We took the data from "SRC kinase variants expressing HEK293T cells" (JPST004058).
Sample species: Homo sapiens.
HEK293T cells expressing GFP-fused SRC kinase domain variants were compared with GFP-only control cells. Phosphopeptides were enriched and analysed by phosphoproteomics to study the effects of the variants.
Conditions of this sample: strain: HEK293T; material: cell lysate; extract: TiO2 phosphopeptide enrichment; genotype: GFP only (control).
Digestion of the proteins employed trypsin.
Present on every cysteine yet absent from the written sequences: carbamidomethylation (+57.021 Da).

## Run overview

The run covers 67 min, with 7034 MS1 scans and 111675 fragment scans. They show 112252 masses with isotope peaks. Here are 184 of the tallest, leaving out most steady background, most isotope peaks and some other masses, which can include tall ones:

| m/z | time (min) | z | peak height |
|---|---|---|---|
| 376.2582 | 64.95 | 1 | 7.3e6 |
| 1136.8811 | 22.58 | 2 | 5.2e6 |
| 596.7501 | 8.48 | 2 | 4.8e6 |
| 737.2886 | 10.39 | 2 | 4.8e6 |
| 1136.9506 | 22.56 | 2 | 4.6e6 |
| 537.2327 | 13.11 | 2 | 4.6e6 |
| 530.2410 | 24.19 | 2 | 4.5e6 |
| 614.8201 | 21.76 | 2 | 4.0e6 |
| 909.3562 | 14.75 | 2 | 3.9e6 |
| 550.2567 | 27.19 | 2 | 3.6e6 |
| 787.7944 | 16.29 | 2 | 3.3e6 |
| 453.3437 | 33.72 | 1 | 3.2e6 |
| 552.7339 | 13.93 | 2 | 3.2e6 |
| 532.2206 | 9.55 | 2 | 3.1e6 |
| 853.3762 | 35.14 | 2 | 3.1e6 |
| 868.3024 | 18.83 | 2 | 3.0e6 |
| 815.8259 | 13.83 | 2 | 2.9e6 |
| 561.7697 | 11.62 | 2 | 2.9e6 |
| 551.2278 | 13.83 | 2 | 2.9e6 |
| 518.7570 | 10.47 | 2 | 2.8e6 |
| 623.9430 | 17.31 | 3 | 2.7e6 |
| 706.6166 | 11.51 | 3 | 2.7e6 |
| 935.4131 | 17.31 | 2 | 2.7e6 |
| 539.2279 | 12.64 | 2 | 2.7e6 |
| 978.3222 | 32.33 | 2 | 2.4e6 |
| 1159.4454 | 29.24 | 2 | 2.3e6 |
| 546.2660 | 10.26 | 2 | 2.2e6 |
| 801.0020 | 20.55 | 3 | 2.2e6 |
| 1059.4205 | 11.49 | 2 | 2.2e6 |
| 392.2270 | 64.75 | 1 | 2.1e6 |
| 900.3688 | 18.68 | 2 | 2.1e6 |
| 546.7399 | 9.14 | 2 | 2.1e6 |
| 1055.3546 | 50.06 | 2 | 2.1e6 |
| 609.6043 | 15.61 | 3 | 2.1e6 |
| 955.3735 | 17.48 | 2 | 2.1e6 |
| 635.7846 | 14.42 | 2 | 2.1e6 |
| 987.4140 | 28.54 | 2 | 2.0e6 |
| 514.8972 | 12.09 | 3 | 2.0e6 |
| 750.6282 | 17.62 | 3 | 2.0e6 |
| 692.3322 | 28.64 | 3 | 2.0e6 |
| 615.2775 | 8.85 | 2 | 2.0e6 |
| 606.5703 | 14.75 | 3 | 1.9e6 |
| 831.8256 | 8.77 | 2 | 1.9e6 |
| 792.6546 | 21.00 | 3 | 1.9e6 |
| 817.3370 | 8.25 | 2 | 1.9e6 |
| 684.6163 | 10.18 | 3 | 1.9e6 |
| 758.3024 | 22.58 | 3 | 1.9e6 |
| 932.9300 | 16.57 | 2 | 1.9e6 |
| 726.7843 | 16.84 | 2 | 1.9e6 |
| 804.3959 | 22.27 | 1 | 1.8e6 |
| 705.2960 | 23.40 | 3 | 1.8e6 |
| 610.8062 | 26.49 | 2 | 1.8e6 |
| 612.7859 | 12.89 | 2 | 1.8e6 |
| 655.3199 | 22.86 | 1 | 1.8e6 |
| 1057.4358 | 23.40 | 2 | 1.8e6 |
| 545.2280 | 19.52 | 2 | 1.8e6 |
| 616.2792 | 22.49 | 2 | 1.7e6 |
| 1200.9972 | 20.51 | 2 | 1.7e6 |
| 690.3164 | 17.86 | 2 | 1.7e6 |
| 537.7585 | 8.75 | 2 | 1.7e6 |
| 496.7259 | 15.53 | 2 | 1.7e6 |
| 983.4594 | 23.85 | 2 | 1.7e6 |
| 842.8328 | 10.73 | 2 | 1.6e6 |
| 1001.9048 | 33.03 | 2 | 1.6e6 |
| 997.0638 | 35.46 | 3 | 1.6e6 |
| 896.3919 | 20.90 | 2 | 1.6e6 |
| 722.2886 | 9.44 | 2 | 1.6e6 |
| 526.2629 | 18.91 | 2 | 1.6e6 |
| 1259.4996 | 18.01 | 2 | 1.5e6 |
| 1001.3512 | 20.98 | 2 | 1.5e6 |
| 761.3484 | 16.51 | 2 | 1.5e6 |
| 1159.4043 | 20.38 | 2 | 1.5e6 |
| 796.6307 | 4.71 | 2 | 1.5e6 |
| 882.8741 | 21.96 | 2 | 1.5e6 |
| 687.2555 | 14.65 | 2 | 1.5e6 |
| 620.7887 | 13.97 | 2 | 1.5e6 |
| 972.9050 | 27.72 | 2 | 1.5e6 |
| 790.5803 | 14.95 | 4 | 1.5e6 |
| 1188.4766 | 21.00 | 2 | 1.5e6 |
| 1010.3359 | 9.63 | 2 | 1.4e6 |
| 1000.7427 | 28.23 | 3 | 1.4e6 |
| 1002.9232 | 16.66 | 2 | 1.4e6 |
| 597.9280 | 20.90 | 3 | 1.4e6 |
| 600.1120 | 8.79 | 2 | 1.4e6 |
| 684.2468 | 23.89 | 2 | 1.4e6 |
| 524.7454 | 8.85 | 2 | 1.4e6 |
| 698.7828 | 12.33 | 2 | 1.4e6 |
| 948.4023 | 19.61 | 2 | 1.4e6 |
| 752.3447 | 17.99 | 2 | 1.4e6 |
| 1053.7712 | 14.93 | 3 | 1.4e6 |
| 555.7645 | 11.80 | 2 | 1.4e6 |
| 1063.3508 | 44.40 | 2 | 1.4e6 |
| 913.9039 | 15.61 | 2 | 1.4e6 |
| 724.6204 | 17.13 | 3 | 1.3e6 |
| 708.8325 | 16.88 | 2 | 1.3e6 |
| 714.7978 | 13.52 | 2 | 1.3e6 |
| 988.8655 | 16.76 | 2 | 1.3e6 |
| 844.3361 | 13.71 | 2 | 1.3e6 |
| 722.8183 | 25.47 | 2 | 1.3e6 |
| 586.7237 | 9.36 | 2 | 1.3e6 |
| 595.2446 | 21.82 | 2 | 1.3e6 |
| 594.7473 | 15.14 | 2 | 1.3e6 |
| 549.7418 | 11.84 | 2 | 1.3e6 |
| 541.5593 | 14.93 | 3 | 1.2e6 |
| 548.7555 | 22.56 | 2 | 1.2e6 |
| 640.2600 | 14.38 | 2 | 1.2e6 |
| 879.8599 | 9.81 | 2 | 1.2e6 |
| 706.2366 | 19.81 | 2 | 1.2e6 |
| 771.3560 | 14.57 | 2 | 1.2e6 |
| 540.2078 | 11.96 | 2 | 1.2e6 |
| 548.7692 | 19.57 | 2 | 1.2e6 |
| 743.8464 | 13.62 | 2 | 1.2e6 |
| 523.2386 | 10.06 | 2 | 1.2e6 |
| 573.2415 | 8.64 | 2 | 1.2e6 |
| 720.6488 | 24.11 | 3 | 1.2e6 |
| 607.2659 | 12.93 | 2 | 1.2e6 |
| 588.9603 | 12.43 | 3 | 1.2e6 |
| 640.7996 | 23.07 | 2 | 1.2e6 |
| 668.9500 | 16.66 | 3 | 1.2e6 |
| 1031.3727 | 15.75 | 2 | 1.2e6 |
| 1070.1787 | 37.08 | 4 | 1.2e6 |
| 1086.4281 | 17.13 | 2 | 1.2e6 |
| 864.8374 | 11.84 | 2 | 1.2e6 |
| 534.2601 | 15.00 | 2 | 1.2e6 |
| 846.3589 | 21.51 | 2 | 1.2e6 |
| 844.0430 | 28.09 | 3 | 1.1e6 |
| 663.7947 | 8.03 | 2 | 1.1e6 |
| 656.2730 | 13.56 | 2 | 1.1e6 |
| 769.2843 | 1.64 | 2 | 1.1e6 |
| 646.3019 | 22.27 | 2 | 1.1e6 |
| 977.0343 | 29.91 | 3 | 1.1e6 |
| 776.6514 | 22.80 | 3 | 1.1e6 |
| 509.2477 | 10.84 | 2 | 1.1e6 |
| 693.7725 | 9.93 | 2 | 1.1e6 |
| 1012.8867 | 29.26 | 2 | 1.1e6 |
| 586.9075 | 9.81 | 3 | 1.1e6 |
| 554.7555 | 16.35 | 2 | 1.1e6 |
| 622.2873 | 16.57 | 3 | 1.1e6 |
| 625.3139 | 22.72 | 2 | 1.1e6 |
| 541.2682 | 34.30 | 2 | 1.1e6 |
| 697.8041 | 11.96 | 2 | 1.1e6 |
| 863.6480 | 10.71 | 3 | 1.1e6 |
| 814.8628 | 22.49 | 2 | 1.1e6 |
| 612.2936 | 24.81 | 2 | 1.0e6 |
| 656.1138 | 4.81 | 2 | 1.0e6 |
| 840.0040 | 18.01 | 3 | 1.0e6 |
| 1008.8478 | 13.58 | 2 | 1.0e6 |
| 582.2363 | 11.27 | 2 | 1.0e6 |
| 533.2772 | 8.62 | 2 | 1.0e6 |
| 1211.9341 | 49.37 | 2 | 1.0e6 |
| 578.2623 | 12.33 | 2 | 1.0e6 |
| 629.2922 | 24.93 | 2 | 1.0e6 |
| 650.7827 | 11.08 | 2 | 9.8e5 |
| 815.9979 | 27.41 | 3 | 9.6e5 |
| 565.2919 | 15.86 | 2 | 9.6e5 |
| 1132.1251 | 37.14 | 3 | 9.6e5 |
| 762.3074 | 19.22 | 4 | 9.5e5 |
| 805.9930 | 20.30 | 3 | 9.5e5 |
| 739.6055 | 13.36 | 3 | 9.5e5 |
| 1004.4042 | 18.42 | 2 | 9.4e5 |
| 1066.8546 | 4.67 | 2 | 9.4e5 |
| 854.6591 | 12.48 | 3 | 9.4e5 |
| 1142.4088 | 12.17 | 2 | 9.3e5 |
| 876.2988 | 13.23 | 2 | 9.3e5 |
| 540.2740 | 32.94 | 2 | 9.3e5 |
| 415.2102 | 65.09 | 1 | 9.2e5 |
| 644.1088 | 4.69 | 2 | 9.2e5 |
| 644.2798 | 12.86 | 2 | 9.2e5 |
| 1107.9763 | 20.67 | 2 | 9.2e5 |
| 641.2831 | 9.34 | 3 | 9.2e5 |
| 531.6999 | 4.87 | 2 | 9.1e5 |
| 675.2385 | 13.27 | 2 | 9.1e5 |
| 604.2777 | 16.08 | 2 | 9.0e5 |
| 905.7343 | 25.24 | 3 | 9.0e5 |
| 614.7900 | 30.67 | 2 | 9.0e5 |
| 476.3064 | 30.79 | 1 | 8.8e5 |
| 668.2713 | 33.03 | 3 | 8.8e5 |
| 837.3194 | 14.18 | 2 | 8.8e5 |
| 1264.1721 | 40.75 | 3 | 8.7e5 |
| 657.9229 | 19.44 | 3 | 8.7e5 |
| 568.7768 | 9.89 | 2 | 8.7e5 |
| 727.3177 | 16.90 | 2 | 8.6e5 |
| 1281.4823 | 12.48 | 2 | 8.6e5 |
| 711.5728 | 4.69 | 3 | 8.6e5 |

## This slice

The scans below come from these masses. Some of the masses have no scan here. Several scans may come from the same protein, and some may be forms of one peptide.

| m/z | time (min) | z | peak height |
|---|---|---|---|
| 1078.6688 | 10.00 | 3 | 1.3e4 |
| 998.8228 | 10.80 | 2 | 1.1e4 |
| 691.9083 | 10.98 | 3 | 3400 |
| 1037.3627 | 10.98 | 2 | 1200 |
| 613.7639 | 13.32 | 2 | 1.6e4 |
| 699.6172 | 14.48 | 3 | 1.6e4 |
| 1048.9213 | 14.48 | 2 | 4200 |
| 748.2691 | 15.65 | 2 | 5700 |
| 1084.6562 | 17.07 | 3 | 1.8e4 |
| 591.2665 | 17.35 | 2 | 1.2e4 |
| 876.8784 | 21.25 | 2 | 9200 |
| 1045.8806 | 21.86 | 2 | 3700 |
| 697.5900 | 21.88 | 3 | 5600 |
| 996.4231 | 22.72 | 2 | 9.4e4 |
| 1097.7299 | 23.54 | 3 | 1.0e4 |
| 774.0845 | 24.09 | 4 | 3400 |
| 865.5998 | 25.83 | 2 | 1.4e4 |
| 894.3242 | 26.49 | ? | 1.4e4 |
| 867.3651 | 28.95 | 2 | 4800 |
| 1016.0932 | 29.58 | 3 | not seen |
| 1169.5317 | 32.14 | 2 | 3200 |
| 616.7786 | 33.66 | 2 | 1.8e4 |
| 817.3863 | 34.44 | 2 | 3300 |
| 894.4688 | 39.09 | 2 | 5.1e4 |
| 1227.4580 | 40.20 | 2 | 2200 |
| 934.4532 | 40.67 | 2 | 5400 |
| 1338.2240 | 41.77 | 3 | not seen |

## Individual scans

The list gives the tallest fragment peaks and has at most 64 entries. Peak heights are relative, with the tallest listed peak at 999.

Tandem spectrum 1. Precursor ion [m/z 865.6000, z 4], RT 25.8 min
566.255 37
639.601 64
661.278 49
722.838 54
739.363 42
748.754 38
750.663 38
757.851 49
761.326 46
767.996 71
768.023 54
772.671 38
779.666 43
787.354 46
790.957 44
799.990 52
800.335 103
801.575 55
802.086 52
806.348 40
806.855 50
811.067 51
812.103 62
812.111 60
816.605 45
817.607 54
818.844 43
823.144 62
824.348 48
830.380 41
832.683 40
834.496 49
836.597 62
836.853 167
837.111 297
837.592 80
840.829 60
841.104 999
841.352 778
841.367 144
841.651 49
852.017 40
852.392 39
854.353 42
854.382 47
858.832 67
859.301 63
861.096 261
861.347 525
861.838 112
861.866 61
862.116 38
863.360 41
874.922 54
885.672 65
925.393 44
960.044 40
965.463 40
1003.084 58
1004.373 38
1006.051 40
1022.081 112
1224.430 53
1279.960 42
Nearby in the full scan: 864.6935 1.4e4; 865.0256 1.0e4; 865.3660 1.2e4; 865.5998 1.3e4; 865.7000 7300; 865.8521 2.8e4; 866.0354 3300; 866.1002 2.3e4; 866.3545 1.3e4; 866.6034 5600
Labelled peaks: no ion series assigned
Match: unidentified

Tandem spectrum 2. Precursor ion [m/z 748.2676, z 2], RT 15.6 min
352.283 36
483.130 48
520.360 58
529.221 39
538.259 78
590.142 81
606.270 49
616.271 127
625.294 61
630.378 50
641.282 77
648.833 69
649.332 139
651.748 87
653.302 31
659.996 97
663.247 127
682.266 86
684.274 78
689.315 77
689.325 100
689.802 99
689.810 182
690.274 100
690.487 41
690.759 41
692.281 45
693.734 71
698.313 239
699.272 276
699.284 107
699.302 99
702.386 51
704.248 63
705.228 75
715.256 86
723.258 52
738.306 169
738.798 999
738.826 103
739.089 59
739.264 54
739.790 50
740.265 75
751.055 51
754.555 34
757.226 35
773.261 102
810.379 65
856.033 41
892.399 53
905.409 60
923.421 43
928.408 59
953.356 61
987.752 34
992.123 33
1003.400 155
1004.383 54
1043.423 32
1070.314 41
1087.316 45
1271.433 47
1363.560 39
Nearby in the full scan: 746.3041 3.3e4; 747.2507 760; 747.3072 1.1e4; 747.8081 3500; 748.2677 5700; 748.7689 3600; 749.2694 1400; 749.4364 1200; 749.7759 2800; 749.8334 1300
Labelled peaks: 538.259 [y(4)] | 606.270 [b(6)-H3PO4] | 625.294 [y(5)] | 699.272 [precursor-H3PO4^2] | 704.248 [b(6)] | 739.264 [precursor-H2O^2] | 773.261 [b(7)-H3PO4] | 905.409 [y(8)-H3PO4] | 1003.400 [y(8)] | 1087.316 [b(9)] | 1271.433 [y(10)]
Match: HSST(ph)PNS(ph)SEFSR - 50%; else HSS(ph)TPNS(ph)SEFSR - 30%; else HS(ph)STPNS(ph)SEFSR - 10%; else HSS(ph)T(ph)PNSSEFSR - 10%
The site of the modification is ambiguous.

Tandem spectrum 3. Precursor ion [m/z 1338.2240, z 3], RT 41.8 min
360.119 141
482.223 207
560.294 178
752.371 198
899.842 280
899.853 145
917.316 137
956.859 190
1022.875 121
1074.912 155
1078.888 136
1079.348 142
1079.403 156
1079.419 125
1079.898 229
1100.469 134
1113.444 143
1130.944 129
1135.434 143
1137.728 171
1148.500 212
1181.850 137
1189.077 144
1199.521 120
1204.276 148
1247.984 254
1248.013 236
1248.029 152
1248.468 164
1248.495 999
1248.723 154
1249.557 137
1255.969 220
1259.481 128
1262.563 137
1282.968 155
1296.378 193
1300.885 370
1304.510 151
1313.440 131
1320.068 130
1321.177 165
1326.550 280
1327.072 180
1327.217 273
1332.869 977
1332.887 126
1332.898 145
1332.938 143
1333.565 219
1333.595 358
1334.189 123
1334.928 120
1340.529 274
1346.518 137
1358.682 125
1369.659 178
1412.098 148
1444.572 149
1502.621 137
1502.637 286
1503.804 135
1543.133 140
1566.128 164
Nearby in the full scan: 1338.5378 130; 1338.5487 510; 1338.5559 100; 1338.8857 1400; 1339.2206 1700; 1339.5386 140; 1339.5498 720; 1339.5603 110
Labelled peaks: 482.223 [b(4)] | 1148.500 [b(19)^2] | 1255.969 [y(21)^2] | 1259.481 [b(10)] | 1262.563 [b(21)^2] | 1320.068 [b(22)^2] | 1346.518 [b(11)] | 1502.637 [b(12)]
Match: (pyro)-QQLEEEEENFSRPQIDENPLDDNS(ph)EEEM(ox)EDAPK - 45%; else ELDEGRY(ph)GVYEDENYEVGSDDEEIPFKCFICR - 5%
The fragments do not clearly separate these candidates.

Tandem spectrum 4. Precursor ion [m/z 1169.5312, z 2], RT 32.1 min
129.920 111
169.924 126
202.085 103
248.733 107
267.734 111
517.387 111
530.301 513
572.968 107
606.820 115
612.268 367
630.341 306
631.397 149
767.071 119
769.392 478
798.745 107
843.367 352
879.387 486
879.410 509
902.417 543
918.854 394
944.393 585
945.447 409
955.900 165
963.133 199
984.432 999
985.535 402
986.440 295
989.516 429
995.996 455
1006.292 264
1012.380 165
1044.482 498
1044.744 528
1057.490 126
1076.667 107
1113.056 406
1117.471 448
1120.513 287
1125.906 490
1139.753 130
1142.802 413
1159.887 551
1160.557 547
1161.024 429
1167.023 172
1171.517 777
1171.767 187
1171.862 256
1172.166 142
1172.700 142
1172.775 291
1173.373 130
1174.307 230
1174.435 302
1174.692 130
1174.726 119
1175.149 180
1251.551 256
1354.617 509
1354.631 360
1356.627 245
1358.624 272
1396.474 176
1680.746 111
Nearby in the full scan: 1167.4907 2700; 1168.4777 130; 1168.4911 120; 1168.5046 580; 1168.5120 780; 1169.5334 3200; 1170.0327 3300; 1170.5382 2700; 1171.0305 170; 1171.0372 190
Labelled peaks: 630.341 [y(6)] | 879.387 [b(8)-H2O] | 945.447 [y(17)^2] | 984.432 [b(9)] | 989.516 [y(9)] | 1044.482 [y(19)^2] | 1161.024 [precursor-NH3^2] | 1251.551 [b(12)-H3PO4] | 1354.631 [y(12)]
Match: YSPTSPTYSPTS(ph)PVYTPTSPK - 65%; else YSPTSPTYSPT(ph)SPVYTPTSPK - 10%; else YSPTSPTYSPTSPVY(ph)TPTSPK - 10%
The site of the modification is ambiguous.

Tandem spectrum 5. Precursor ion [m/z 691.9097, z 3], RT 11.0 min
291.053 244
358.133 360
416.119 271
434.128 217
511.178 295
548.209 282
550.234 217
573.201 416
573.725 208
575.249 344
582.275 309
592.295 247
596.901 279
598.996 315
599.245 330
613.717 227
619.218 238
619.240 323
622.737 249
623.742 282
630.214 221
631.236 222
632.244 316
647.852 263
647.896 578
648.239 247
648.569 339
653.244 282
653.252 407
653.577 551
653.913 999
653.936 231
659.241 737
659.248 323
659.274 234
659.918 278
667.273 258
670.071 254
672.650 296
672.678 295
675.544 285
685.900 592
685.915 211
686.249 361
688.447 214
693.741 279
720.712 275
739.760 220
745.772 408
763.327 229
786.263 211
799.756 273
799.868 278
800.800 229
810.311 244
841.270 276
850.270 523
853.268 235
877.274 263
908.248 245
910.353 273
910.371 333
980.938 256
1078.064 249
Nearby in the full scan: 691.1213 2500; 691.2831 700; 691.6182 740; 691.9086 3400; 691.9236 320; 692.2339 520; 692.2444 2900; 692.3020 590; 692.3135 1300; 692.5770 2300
Labelled peaks: 358.133 [b(3)] | 550.234 [y(5)-NH3] | 573.725 [y(10)-H3PO4^2] | 613.717 [y(10)-H2O^2] | 631.236 [y(11)-H3PO4^2] | 659.248 [precursor-H3PO4^3] | 685.900 [precursor-H2O^3] | 745.772 [y(13)-H3PO4^2] | 786.263 [y(13)-NH3^2] | 850.270 [y(14)-NH3^2]
Match: QDNQNDDS(ph)EEHDDGGYR - 90%

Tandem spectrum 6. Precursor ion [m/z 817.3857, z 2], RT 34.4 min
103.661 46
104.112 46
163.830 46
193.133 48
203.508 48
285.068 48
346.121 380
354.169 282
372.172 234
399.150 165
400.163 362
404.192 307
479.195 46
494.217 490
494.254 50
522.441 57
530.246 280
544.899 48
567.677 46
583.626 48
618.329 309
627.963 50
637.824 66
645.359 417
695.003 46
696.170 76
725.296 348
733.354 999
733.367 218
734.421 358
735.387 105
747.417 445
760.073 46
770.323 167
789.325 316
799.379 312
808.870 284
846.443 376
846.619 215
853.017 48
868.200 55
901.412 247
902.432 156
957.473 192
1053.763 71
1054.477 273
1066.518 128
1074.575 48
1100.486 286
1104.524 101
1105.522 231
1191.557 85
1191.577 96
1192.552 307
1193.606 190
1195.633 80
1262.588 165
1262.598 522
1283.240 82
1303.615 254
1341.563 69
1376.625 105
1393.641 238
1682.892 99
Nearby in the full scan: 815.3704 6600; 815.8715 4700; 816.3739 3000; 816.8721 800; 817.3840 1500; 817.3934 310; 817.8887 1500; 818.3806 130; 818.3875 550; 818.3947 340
Labelled peaks: 354.169 [b(3)-H2O] | 372.172 [b(3)] | 404.192 [y(3)] | 530.246 [b(5)] | 618.329 [y(5)] | 733.354 [y(6)] | 770.323 [b(7)-H2O] | 808.870 [precursor-NH3^2] | 846.443 [y(7)] | 901.412 [b(8)] | 957.473 [y(8)-H2O] | 1104.524 [y(9)] | 1191.557 [y(10)] | 1262.598 [y(11)]
Match: ELEASEELDTICPK - 99%

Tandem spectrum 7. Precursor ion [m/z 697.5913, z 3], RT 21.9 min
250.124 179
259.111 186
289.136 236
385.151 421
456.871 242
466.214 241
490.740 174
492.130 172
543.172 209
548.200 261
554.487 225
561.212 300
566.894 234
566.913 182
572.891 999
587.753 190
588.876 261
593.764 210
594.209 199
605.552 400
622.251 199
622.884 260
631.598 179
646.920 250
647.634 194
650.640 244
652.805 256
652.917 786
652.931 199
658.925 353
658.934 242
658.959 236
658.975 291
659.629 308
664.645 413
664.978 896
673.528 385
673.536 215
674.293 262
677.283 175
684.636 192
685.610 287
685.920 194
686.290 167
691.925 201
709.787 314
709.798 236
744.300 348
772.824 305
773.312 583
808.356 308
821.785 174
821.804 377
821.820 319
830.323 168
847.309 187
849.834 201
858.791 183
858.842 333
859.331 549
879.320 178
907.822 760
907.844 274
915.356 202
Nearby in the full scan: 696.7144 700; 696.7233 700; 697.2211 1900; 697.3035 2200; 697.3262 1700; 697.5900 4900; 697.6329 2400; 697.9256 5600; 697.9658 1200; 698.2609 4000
Labelled peaks: 259.111 [b(2)-H2O] | 466.214 [y(7)^2] | 587.753 [y(9)^2] | 605.552 [y(15)^3] | 691.925 [precursor-NH3^3] | 709.787 [y(11)^2] | 744.300 [y(12)-H3PO4^2] | 772.824 [y(13)-H3PO4^2] | 821.804 [y(13)^2] | 830.323 [y(14)-H3PO4^2] | 847.309 [y(14)-CH4SO^2] | 858.842 [y(15)-H3PO4^2] | 879.320 [y(14)^2] | 907.822 [y(15)^2]
Match: EFGDGS(ph)DENEM(ox)EEHELK - 90%

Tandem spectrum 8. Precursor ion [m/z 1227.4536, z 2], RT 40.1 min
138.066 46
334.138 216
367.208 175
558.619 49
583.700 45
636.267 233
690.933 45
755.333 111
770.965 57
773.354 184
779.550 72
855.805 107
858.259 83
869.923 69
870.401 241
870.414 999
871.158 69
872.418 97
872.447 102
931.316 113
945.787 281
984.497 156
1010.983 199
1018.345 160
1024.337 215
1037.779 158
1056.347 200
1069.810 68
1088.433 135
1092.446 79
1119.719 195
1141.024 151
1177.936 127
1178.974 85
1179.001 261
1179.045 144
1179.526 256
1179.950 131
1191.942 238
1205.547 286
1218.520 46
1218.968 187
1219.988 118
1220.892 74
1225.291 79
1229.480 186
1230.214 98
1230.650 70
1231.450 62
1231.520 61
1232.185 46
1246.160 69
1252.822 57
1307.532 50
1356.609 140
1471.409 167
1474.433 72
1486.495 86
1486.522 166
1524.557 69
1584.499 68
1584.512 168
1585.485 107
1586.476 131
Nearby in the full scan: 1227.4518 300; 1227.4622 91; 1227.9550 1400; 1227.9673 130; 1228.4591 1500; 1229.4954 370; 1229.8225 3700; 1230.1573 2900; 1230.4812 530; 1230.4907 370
Labelled peaks: 755.333 [y(6)-H2O] | 773.354 [y(6)] | 870.414 [y(7)] | 931.316 [b(8)] | 1218.968 [precursor-NH3^2] | 1356.609 [y(11)] | 1471.409 [b(12)] | 1486.522 [b(13)-H3PO4] | 1584.499 [b(13)]
Match: Y(ph)AGLDDTDS(ph)EDELPPGWEER - 65%; else YAGLDDT(ph)DS(ph)EDELPPGWEER - 20%; else Y(ph)AGLDDT(ph)DSEDELPPGWEER - 5%
The site of the modification is ambiguous.

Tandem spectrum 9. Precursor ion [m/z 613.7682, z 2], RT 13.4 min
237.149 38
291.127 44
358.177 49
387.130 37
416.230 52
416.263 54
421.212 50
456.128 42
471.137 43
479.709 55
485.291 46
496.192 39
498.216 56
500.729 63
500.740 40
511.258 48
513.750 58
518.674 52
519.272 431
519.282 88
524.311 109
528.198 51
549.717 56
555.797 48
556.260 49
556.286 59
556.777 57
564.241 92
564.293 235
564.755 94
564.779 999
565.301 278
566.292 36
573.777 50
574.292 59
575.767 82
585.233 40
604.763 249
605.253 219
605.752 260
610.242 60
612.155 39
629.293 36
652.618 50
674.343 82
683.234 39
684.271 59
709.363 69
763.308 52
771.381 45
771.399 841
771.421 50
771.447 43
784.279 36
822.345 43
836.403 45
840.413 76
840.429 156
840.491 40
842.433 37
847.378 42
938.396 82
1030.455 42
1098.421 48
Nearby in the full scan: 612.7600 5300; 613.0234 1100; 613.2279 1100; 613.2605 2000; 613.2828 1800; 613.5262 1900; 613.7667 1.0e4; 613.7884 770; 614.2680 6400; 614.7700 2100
Labelled peaks: 416.263 [y(3)] | 456.128 [b(3)] | 500.729 [y(8)-H3PO4^2] | 549.717 [y(8)^2] | 564.779 [precursor-H3PO4^2] | 604.763 [precursor-H2O^2] | 605.253 [precursor-NH3^2] | 605.752 [precursor-NH3^2 isotope] | 674.343 [y(5)] | 771.399 [y(6)] | 840.413 [y(7)-H3PO4] | 938.396 [y(7)] | 1098.421 [y(8)]
Match: KCS(ph)PEEIQR - 98%

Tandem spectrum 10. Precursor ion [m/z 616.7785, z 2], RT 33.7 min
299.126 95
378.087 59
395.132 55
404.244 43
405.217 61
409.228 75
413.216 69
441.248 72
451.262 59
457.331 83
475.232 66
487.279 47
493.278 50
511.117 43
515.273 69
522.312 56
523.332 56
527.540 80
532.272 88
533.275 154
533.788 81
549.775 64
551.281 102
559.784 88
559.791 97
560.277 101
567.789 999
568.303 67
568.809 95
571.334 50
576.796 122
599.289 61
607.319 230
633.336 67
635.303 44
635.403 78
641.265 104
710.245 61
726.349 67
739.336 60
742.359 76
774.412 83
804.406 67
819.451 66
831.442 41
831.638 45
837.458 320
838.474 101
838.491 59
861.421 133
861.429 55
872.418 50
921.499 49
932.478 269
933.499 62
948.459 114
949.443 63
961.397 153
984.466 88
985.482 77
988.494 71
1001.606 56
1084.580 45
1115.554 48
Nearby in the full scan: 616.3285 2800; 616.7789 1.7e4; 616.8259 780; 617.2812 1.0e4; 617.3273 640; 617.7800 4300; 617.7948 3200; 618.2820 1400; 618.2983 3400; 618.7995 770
Labelled peaks: 378.087 [b(3)-H2O] | 409.228 [y(3)] | 451.262 [int SLLH] | 511.117 [b(4)] | 522.312 [y(4)] | 533.275 [y(9)^2] | 567.789 [precursor-H3PO4^2] | 635.403 [y(5)] | 726.349 [b(7)-H3PO4] | 819.451 [y(7)-H2O] | 837.458 [y(7)] | 961.397 [b(8)]
Match: S(ph)PMDSLLHPR - 99%

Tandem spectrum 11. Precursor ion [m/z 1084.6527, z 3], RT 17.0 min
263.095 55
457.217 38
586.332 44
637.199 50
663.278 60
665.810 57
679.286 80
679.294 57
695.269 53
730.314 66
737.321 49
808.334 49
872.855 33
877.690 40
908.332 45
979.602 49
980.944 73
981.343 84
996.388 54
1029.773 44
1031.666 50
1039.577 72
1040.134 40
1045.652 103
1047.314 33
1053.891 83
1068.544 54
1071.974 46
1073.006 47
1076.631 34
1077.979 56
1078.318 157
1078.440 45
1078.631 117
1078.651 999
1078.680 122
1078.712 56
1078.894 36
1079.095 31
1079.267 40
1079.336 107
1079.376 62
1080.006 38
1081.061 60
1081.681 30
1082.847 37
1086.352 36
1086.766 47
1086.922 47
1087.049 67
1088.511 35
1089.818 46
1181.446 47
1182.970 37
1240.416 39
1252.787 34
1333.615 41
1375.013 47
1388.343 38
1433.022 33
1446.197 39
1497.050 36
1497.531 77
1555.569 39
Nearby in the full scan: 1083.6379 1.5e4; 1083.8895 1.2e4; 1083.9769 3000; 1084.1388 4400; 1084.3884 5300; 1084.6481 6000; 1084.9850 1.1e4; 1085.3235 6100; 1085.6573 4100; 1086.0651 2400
Labelled peaks: 1039.577 [y(8)] | 1078.631 [b(9)] | 1078.651 [precursor-H2O^3]
Match: TIFIIFMLVVGLISLVLNLLELVHLLCR - 40%

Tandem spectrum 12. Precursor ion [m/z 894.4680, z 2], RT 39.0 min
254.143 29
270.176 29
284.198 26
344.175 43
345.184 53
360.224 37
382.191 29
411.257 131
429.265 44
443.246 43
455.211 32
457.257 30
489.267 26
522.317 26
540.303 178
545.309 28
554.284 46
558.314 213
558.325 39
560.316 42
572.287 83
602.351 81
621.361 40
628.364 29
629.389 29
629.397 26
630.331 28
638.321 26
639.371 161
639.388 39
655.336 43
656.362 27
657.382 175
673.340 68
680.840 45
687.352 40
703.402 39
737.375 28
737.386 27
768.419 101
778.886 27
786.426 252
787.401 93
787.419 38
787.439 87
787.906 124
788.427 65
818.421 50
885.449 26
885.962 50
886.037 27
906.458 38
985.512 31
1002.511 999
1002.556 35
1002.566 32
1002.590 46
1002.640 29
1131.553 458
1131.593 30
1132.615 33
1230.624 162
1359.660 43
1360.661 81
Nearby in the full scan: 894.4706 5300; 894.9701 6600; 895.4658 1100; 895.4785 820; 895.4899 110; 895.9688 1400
Labelled peaks: 360.224 [y(3)] | 411.257 [b(4)-H2O] | 455.211 [int EVEP] | 489.267 [y(4)] | 540.303 [b(5)-H2O] | 558.314 [b(5)] | 602.351 [y(5)] | 629.389 [a(6)] | 639.371 [b(6)-H2O] | 657.382 [b(6)] | 703.402 [y(6)] | 768.419 [b(7)-H2O] | 778.886 [y(14)-NH3^2] | 786.426 [b(7)] | 787.401 [y(14)^2] | 787.906 [y(14)^2 isotope] | 818.421 [y(7)] | 885.962 [precursor-NH3^2] | 1002.511 [y(9)] | 1131.553 [y(10)] | 1230.624 [y(11)] | 1359.660 [y(12)]
Match: TITLEVEPSDTIENVK - 99%

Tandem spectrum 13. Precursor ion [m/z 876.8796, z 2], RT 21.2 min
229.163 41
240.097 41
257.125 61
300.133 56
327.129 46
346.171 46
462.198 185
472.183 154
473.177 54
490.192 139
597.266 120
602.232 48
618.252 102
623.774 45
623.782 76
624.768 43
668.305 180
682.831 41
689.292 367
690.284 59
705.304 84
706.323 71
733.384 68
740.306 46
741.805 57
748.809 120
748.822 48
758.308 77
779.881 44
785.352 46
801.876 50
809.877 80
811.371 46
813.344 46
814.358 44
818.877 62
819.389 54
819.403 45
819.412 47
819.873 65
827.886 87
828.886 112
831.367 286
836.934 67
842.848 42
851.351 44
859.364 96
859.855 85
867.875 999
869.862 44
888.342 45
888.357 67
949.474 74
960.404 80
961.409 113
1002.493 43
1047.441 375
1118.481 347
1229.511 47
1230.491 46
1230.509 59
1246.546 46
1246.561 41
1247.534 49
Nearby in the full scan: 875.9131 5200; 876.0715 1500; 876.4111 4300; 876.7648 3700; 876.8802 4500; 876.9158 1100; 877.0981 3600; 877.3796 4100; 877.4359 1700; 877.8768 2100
Labelled peaks: 240.097 [b(2)-NH3] | 257.125 [b(2)] | 327.129 [b(3)-NH3] | 490.192 [b(4)-NH3] | 597.266 [y(5)] | 618.252 [b(5)-NH3] | 623.774 [y(11)^2] | 668.305 [y(6)] | 689.292 [b(6)-NH3] | 705.304 [y(12)^2] | 706.323 [b(6)] | 733.384 [y(7)-H3PO4] | 740.306 [y(13)-NH3^2] | 748.822 [y(13)^2] | 827.886 [precursor-H3PO4^2] | 831.367 [y(7)] | 867.875 [precursor-H2O^2] | 949.474 [y(9)-H3PO4] | 960.404 [y(8)] | 1047.441 [y(9)] | 1118.481 [y(10)] | 1229.511 [y(11)-NH3] | 1230.509 [y(11)-NH3 isotope] | 1246.546 [y(11)]
Match: QQSYQASEYASS(ph)PVK - 80%; else QQSYQASEYAS(ph)SPVK - 20%
The site of the modification is ambiguous.

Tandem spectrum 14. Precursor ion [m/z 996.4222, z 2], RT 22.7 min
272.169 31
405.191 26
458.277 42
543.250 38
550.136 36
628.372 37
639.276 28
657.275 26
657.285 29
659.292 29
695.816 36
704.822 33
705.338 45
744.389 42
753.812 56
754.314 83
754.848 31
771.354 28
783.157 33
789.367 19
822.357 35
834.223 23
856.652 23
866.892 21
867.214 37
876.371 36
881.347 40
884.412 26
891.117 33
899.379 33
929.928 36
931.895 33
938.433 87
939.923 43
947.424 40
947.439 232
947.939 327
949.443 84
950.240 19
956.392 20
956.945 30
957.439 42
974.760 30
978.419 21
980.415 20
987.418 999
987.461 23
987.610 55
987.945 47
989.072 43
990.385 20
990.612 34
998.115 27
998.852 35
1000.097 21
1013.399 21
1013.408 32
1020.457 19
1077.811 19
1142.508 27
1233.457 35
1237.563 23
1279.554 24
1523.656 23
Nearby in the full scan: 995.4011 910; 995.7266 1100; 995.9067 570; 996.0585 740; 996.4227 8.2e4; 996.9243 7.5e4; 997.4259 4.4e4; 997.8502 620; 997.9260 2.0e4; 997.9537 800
Labelled peaks: 272.169 [y(2)] | 458.277 [y(4)] | 543.250 [b(5)] | 639.276 [b(6)-H2O] | 657.285 [b(6)] | 704.822 [y(13)-H3PO4^2] | 753.812 [y(13)^2] | 754.314 [y(6)] | 771.354 [y(7)-H3PO4] | 931.895 [y(16)^2] | 947.439 [precursor-H3PO4^2] | 947.939 [precursor-H3PO4^2 isotope] | 987.418 [precursor-H2O^2] | 1237.563 [y(11)-H3PO4] | 1523.656 [y(14)-H3PO4]
Match: EIQN(deam)GNLHESDS(ph)ESVPR - 35%

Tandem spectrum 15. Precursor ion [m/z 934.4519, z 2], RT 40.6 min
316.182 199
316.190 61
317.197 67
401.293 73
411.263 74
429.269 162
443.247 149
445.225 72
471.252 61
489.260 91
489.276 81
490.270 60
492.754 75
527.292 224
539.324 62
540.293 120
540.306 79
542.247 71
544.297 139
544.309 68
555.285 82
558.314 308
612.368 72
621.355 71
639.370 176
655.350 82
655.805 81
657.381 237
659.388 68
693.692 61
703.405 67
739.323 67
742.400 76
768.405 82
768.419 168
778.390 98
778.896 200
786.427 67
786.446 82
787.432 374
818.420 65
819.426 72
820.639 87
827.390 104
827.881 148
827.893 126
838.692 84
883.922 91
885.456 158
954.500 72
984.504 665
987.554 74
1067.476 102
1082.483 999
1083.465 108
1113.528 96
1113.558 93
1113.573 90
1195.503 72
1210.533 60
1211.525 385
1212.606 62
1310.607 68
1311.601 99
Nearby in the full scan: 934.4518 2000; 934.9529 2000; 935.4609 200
Relative to scan 12, the neutral mass is about 79.97 Da heavier. Recurring here: that scan's b(5), b(6), b(7), y(4), y(6) and y(7). Moved by the same mass, divided by the ion's charge: scan 12's y(9) to 1082.483, y(10) to 1211.525, y(11) to 1310.607, y(14)^2 to 827.390.
Labelled peaks: 316.190 [b(3)] | 411.263 [b(4)-H2O] | 429.269 [b(4)] | 471.252 [y(4)-H2O] | 489.260 [y(4)] | 492.754 [y(9)-H3PO4^2] | 540.306 [b(5)-H2O] | 558.314 [b(5)] | 639.370 [b(6)-H2O] | 655.805 [y(11)^2] | 657.381 [b(6)] | 703.405 [y(6)] | 768.419 [b(7)-H2O] | 778.390 [y(14)-H3PO4^2] | 786.427 [b(7)] | 818.420 [y(7)] | 827.390 [y(14)^2] | 827.893 [y(14)^2 isotope] | 883.922 [y(15)^2] | 885.456 [precursor-H3PO4^2] | 984.504 [y(9)-H3PO4] | 1082.483 [y(9)] | 1113.528 [y(10)-H3PO4] | 1211.525 [y(10)] | 1212.606 [y(11)-H3PO4] | 1310.607 [y(11)] | 1311.601 [y(11) isotope]
Match: TITLEVEPS(ph)DTIENVK - 98%

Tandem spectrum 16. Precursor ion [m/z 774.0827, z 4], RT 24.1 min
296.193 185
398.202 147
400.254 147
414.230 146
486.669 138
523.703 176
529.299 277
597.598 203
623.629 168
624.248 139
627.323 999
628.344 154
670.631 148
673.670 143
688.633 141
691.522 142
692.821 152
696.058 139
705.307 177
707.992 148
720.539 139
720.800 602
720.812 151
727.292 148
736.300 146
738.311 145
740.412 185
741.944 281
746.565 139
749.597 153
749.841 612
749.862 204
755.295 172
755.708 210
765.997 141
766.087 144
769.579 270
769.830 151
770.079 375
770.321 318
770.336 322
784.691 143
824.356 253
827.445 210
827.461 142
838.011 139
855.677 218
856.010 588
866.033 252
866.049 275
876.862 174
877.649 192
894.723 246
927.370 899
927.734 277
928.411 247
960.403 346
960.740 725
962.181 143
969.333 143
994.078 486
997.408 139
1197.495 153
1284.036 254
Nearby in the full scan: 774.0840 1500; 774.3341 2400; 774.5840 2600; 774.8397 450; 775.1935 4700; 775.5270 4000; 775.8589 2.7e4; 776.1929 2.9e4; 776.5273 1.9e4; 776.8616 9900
Labelled peaks: 296.193 [b(3)-H2O] | 414.230 [y(7)^2] | 529.299 [b(5)] | 627.323 [y(5)] | 720.800 [y(12)^2] | 740.412 [y(6)] | 749.597 [precursor-H3PO4^4] | 755.295 [y(13)-H3PO4^2] | 769.579 [precursor-H2O^4] | 769.830 [precursor-NH3^4] | 770.079 [precursor-NH3^4 isotope] | 770.336 [precursor-NH3^4 2nd isotope] | 827.445 [y(7)] | 855.677 [y(22)^3] | 856.010 [y(22)^3 isotope] | 876.862 [y(15)-H3PO4^2] | 927.370 [y(24)^3] | 960.403 [y(25)^3] | 960.740 [y(25)^3 isotope] | 994.078 [y(26)^3] | 1197.495 [y(20)^2]
Match: LTVSQGNTSVQQDKS(ph)DES(ph)DSSLSEVHR - 30%; else LTVSQGNTSVQQDKSDES(ph)DS(ph)SLSEVHR - 30%; else LTVSQGNTSVQQDKS(ph)DESDS(ph)SLSEVHR - 15%
The site of the modification is ambiguous.

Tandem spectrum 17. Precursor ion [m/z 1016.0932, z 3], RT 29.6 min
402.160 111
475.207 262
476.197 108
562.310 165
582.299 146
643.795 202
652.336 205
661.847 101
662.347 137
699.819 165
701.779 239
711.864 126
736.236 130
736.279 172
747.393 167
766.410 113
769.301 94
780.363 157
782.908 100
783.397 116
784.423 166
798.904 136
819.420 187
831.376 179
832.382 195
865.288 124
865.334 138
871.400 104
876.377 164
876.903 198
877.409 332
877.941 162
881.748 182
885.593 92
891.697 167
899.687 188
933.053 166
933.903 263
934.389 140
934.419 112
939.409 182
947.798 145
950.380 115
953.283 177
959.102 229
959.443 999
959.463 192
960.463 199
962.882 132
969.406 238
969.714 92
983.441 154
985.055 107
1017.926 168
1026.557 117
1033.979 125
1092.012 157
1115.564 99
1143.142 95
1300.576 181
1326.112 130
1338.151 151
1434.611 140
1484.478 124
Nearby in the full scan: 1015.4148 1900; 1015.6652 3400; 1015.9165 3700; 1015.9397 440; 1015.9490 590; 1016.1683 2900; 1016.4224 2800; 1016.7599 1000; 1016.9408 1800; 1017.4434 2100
Labelled peaks: 582.299 [b(6)] | 652.336 [b(14)-H2O^2] | 711.864 [b(15)^2] | 736.236 [y(6)] | 747.393 [b(16)^2] | 782.908 [b(17)^2] | 865.288 [y(7)] | 960.463 [b(20)-H2O^2] | 983.441 [precursor-H3PO4^3] | 1033.979 [b(21)^2] | 1300.576 [b(26)-H3PO4^2] | 1434.611 [b(28)^2]
Match: SPATPQAKPDGVTATAADEEEDEYS(ph)GGLC - 55%; else SPATPQAKPDGVTATAADEEEDEY(ph)SGGLC - 30%
The site of the modification is ambiguous.

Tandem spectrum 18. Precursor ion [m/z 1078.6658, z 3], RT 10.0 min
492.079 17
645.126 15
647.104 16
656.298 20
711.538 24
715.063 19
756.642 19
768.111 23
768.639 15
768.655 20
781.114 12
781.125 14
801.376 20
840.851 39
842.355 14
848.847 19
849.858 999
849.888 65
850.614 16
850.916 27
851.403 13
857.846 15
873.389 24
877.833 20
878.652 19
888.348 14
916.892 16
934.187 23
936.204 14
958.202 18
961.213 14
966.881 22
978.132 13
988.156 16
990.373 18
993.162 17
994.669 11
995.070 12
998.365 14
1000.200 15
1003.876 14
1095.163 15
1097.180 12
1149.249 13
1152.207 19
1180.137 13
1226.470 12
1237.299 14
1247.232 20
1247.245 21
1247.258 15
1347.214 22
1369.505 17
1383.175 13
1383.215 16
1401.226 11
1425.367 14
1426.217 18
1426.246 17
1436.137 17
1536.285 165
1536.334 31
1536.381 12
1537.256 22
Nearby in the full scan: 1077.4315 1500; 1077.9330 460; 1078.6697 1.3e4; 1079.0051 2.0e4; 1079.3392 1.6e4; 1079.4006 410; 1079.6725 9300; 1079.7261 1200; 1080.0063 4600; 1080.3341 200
Labelled peaks: no ion series assigned
Match: not identified

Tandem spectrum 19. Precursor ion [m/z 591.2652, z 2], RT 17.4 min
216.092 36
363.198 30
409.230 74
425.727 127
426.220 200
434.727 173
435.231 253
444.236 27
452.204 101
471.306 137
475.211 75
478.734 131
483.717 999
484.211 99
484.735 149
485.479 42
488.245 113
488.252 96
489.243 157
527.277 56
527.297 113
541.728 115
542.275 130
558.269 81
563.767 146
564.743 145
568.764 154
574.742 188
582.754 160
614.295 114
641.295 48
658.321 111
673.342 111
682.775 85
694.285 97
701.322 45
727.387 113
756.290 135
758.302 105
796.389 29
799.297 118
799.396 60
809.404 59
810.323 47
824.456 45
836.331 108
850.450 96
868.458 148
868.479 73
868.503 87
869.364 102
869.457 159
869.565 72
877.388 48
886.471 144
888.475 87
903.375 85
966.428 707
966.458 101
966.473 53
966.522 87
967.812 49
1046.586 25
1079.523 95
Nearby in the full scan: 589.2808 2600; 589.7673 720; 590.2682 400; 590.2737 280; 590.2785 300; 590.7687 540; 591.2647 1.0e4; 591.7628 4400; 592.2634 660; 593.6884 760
Labelled peaks: 434.727 [y(8)-H3PO4^2] | 483.717 [y(8)^2] | 488.245 [y(4)] | 527.277 [b(5)] | 542.275 [precursor-H3PO4^2] | 582.754 [precursor-NH3^2] | 694.285 [b(6)] | 756.290 [y(6)] | 868.458 [y(8)-H3PO4] | 966.428 [y(8)]
Match: SQPLTS(ph)PESR - 95%; else SQPLT(ph)SPESR - 5%
The site of the modification is ambiguous.

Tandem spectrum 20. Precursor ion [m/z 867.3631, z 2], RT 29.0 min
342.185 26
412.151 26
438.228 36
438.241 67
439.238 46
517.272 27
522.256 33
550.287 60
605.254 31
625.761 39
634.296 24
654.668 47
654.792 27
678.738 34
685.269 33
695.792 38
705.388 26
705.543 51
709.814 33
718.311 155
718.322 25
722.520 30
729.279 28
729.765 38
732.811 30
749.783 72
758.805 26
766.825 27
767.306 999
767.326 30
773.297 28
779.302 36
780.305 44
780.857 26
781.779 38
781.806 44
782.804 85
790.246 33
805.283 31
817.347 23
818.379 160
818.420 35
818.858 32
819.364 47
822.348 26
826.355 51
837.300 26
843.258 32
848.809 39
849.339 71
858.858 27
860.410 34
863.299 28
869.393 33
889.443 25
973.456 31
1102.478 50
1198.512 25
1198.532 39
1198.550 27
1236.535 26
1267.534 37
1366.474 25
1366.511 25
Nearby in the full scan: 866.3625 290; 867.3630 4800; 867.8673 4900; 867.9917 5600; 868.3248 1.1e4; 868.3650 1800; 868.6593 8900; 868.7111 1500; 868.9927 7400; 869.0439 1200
Labelled peaks: 438.241 [b(5)-H3PO4] | 718.322 [y(13)-H3PO4^2] | 758.805 [y(13)-NH3^2] | 767.306 [y(13)^2] | 818.379 [precursor-H3PO4^2] | 826.355 [y(6)] | 858.858 [precursor-NH3^2] | 1198.512 [y(10)] | 1267.534 [y(11)-H3PO4]
Match: SLPAS(ph)PSTSDFCQTR - 85%

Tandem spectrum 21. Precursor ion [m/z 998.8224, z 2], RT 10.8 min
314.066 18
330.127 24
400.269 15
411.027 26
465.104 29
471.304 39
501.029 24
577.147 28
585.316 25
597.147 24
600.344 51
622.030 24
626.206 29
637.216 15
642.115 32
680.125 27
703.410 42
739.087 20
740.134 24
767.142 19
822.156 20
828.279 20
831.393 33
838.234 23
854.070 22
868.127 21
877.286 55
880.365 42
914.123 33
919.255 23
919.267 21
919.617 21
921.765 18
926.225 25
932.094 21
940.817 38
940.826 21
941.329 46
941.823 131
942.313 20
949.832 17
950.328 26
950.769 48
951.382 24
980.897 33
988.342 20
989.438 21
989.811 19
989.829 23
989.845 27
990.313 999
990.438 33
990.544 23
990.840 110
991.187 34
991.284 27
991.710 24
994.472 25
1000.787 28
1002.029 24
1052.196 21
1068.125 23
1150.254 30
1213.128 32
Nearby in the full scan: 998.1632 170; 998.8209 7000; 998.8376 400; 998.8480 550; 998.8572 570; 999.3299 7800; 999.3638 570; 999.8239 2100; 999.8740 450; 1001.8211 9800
Labelled peaks: 400.269 [y(3)] | 471.304 [y(4)] | 600.344 [y(5)] | 822.156 [b(6)] | 828.279 [y(14)-H3PO4^2] | 877.286 [y(14)^2] | 949.832 [precursor-H3PO4^2] | 950.328 [precursor-H3PO4^2 isotope] | 989.811 [precursor-H2O^2] | 990.313 [precursor-NH3^2] | 1052.196 [b(8)]
Match: QDS(ph)S(ph)DEDDDDDEAPKR - 90%

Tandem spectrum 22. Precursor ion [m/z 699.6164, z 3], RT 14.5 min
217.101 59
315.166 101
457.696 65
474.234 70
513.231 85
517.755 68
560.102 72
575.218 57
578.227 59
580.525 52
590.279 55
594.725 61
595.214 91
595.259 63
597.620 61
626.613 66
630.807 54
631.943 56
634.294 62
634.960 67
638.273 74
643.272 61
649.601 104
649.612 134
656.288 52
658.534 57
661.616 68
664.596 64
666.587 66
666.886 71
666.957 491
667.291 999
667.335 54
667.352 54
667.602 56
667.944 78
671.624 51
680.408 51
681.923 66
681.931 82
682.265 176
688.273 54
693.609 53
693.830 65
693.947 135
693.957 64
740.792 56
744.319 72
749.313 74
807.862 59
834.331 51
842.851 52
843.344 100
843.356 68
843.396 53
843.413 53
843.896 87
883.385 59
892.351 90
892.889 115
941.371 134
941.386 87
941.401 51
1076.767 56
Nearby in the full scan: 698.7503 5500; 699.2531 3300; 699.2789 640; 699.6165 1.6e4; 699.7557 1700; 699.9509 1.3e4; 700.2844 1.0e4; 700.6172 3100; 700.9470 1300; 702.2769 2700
Labelled peaks: 315.166 [b(3)] | 457.696 [y(7)^2] | 513.231 [b(5)-H3PO4] | 666.957 [precursor-H3PO4^3] | 667.291 [precursor-H3PO4^3 isotope] | 693.609 [precursor-H2O^3] | 693.947 [precursor-NH3^3] | 740.792 [b(13)-H3PO4^2] | 842.851 [y(14)-H3PO4^2] | 843.356 [y(14)-H3PO4^2 isotope] | 941.371 [y(15)^2]
Match: SQVS(ph)EEEGKEVES(ph)DKEK - 90%

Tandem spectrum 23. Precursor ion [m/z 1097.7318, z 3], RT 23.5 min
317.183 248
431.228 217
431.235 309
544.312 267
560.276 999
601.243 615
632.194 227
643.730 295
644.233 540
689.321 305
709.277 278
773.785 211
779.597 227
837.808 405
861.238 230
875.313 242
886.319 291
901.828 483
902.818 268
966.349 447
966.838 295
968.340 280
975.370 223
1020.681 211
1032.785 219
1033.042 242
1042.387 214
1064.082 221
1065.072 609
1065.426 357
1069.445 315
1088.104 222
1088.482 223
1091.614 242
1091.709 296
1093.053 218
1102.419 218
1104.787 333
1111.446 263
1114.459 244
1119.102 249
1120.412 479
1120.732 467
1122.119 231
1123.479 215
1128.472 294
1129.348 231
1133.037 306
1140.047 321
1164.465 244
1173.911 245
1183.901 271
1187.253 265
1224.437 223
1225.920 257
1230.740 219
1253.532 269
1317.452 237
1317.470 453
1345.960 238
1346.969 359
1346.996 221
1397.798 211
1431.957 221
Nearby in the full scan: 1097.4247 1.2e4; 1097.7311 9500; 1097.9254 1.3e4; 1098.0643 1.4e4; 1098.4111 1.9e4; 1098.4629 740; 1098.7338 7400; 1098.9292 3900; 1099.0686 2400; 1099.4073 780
Labelled peaks: 431.235 [y(5)] | 560.276 [y(6)] | 601.243 [b(6)] | 643.730 [y(12)^2] | 689.321 [y(7)] | 901.828 [y(16)^2] | 966.349 [y(17)^2] | 1042.387 [y(10)] | 1065.072 [precursor-H3PO4^3] | 1091.709 [precursor-H2O^3] | 1102.419 [b(11)] | 1224.437 [y(21)^2] | 1317.452 [y(23)^2] | 1345.960 [y(24)^2]
Match: GDEEGLGGEEEEEEEEEEEDDS(ph)AEEGGAAR - 90%

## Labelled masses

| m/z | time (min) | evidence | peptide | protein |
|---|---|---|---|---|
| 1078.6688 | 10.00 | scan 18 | unknown | - |
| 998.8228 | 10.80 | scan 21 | QDS(ph)S(ph)DEDDDDDEAPKR | CHD2 |
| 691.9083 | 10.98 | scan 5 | QDNQNDDS(ph)EEHDDGGYR | TRMT13 |
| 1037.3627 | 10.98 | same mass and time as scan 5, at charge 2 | QDNQNDDS(ph)EEHDDGGYR | TRMT13 |
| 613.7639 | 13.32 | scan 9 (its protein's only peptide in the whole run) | KCS(ph)PEEIQR | ETAA1 (rests on one peptide) |
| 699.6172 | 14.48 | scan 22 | SQVS(ph)EEEGKEVES(ph)DKEK | EPB41 |
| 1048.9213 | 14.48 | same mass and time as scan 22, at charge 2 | SQVS(ph)EEEGKEVES(ph)DKEK | EPB41 |
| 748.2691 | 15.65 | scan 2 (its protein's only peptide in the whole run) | HSST(ph)PNS(ph)SEFSR (site uncertain) | SREK1IP1 (rests on one peptide) |
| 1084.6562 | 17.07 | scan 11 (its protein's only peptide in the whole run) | TIFIIFMLVVGLISLVLNLLELVHLLCR (only a guess) | GJA4, if the peptide is right (rests on one peptide) |
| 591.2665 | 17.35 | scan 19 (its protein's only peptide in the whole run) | SQPLTS(ph)PESR (site uncertain) | UTRN (rests on one peptide) |
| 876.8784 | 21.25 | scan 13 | QQSYQASEYASS(ph)PVK (site uncertain) | VPS13B |
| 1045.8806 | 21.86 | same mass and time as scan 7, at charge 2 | EFGDGS(ph)DENEM(ox)EEHELK | DNAJC21 |
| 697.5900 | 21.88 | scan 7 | EFGDGS(ph)DENEM(ox)EEHELK | DNAJC21 |
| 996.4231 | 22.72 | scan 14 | EIQN(deam)GNLHESDS(ph)ESVPR (only a guess) | KTN1, if the peptide is right |
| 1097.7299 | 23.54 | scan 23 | GDEEGLGGEEEEEEEEEEEDDS(ph)AEEGGAAR | KDM2A |
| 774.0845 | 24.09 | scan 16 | LTVSQGNTSVQQDKS(ph)DES(ph)DSSLSEVHR (only a guess) | KIF21A, if the peptide is right |
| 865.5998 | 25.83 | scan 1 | unknown | - |
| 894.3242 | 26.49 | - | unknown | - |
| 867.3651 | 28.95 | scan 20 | SLPAS(ph)PSTSDFCQTR | SSX2IP |
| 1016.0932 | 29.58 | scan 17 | SPATPQAKPDGVTATAADEEEDEYS(ph)GGLC (site uncertain) | NAPG |
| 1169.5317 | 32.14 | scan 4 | YSPTSPTYSPTS(ph)PVYTPTSPK (site uncertain) | POLR2A |
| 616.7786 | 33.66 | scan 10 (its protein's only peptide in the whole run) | S(ph)PMDSLLHPR | DENND4B (rests on one peptide) |
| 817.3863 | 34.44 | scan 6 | ELEASEELDTICPK | GLRX3 |
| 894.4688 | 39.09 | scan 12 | TITLEVEPSDTIENVK | UBA52 (or a close relative) |
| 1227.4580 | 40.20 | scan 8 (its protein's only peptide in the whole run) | Y(ph)AGLDDTDS(ph)EDELPPGWEER (site uncertain) | WWOX (rests on one peptide) |
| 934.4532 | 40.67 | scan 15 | TITLEVEPS(ph)DTIENVK | UBA52 (or a close relative) |
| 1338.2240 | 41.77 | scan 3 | (pyro)-QQLEEEEENFSRPQIDENPLDDNS(ph)EEEM(ox)EDAPK (only a guess) | DNAJC21, if the peptide is right |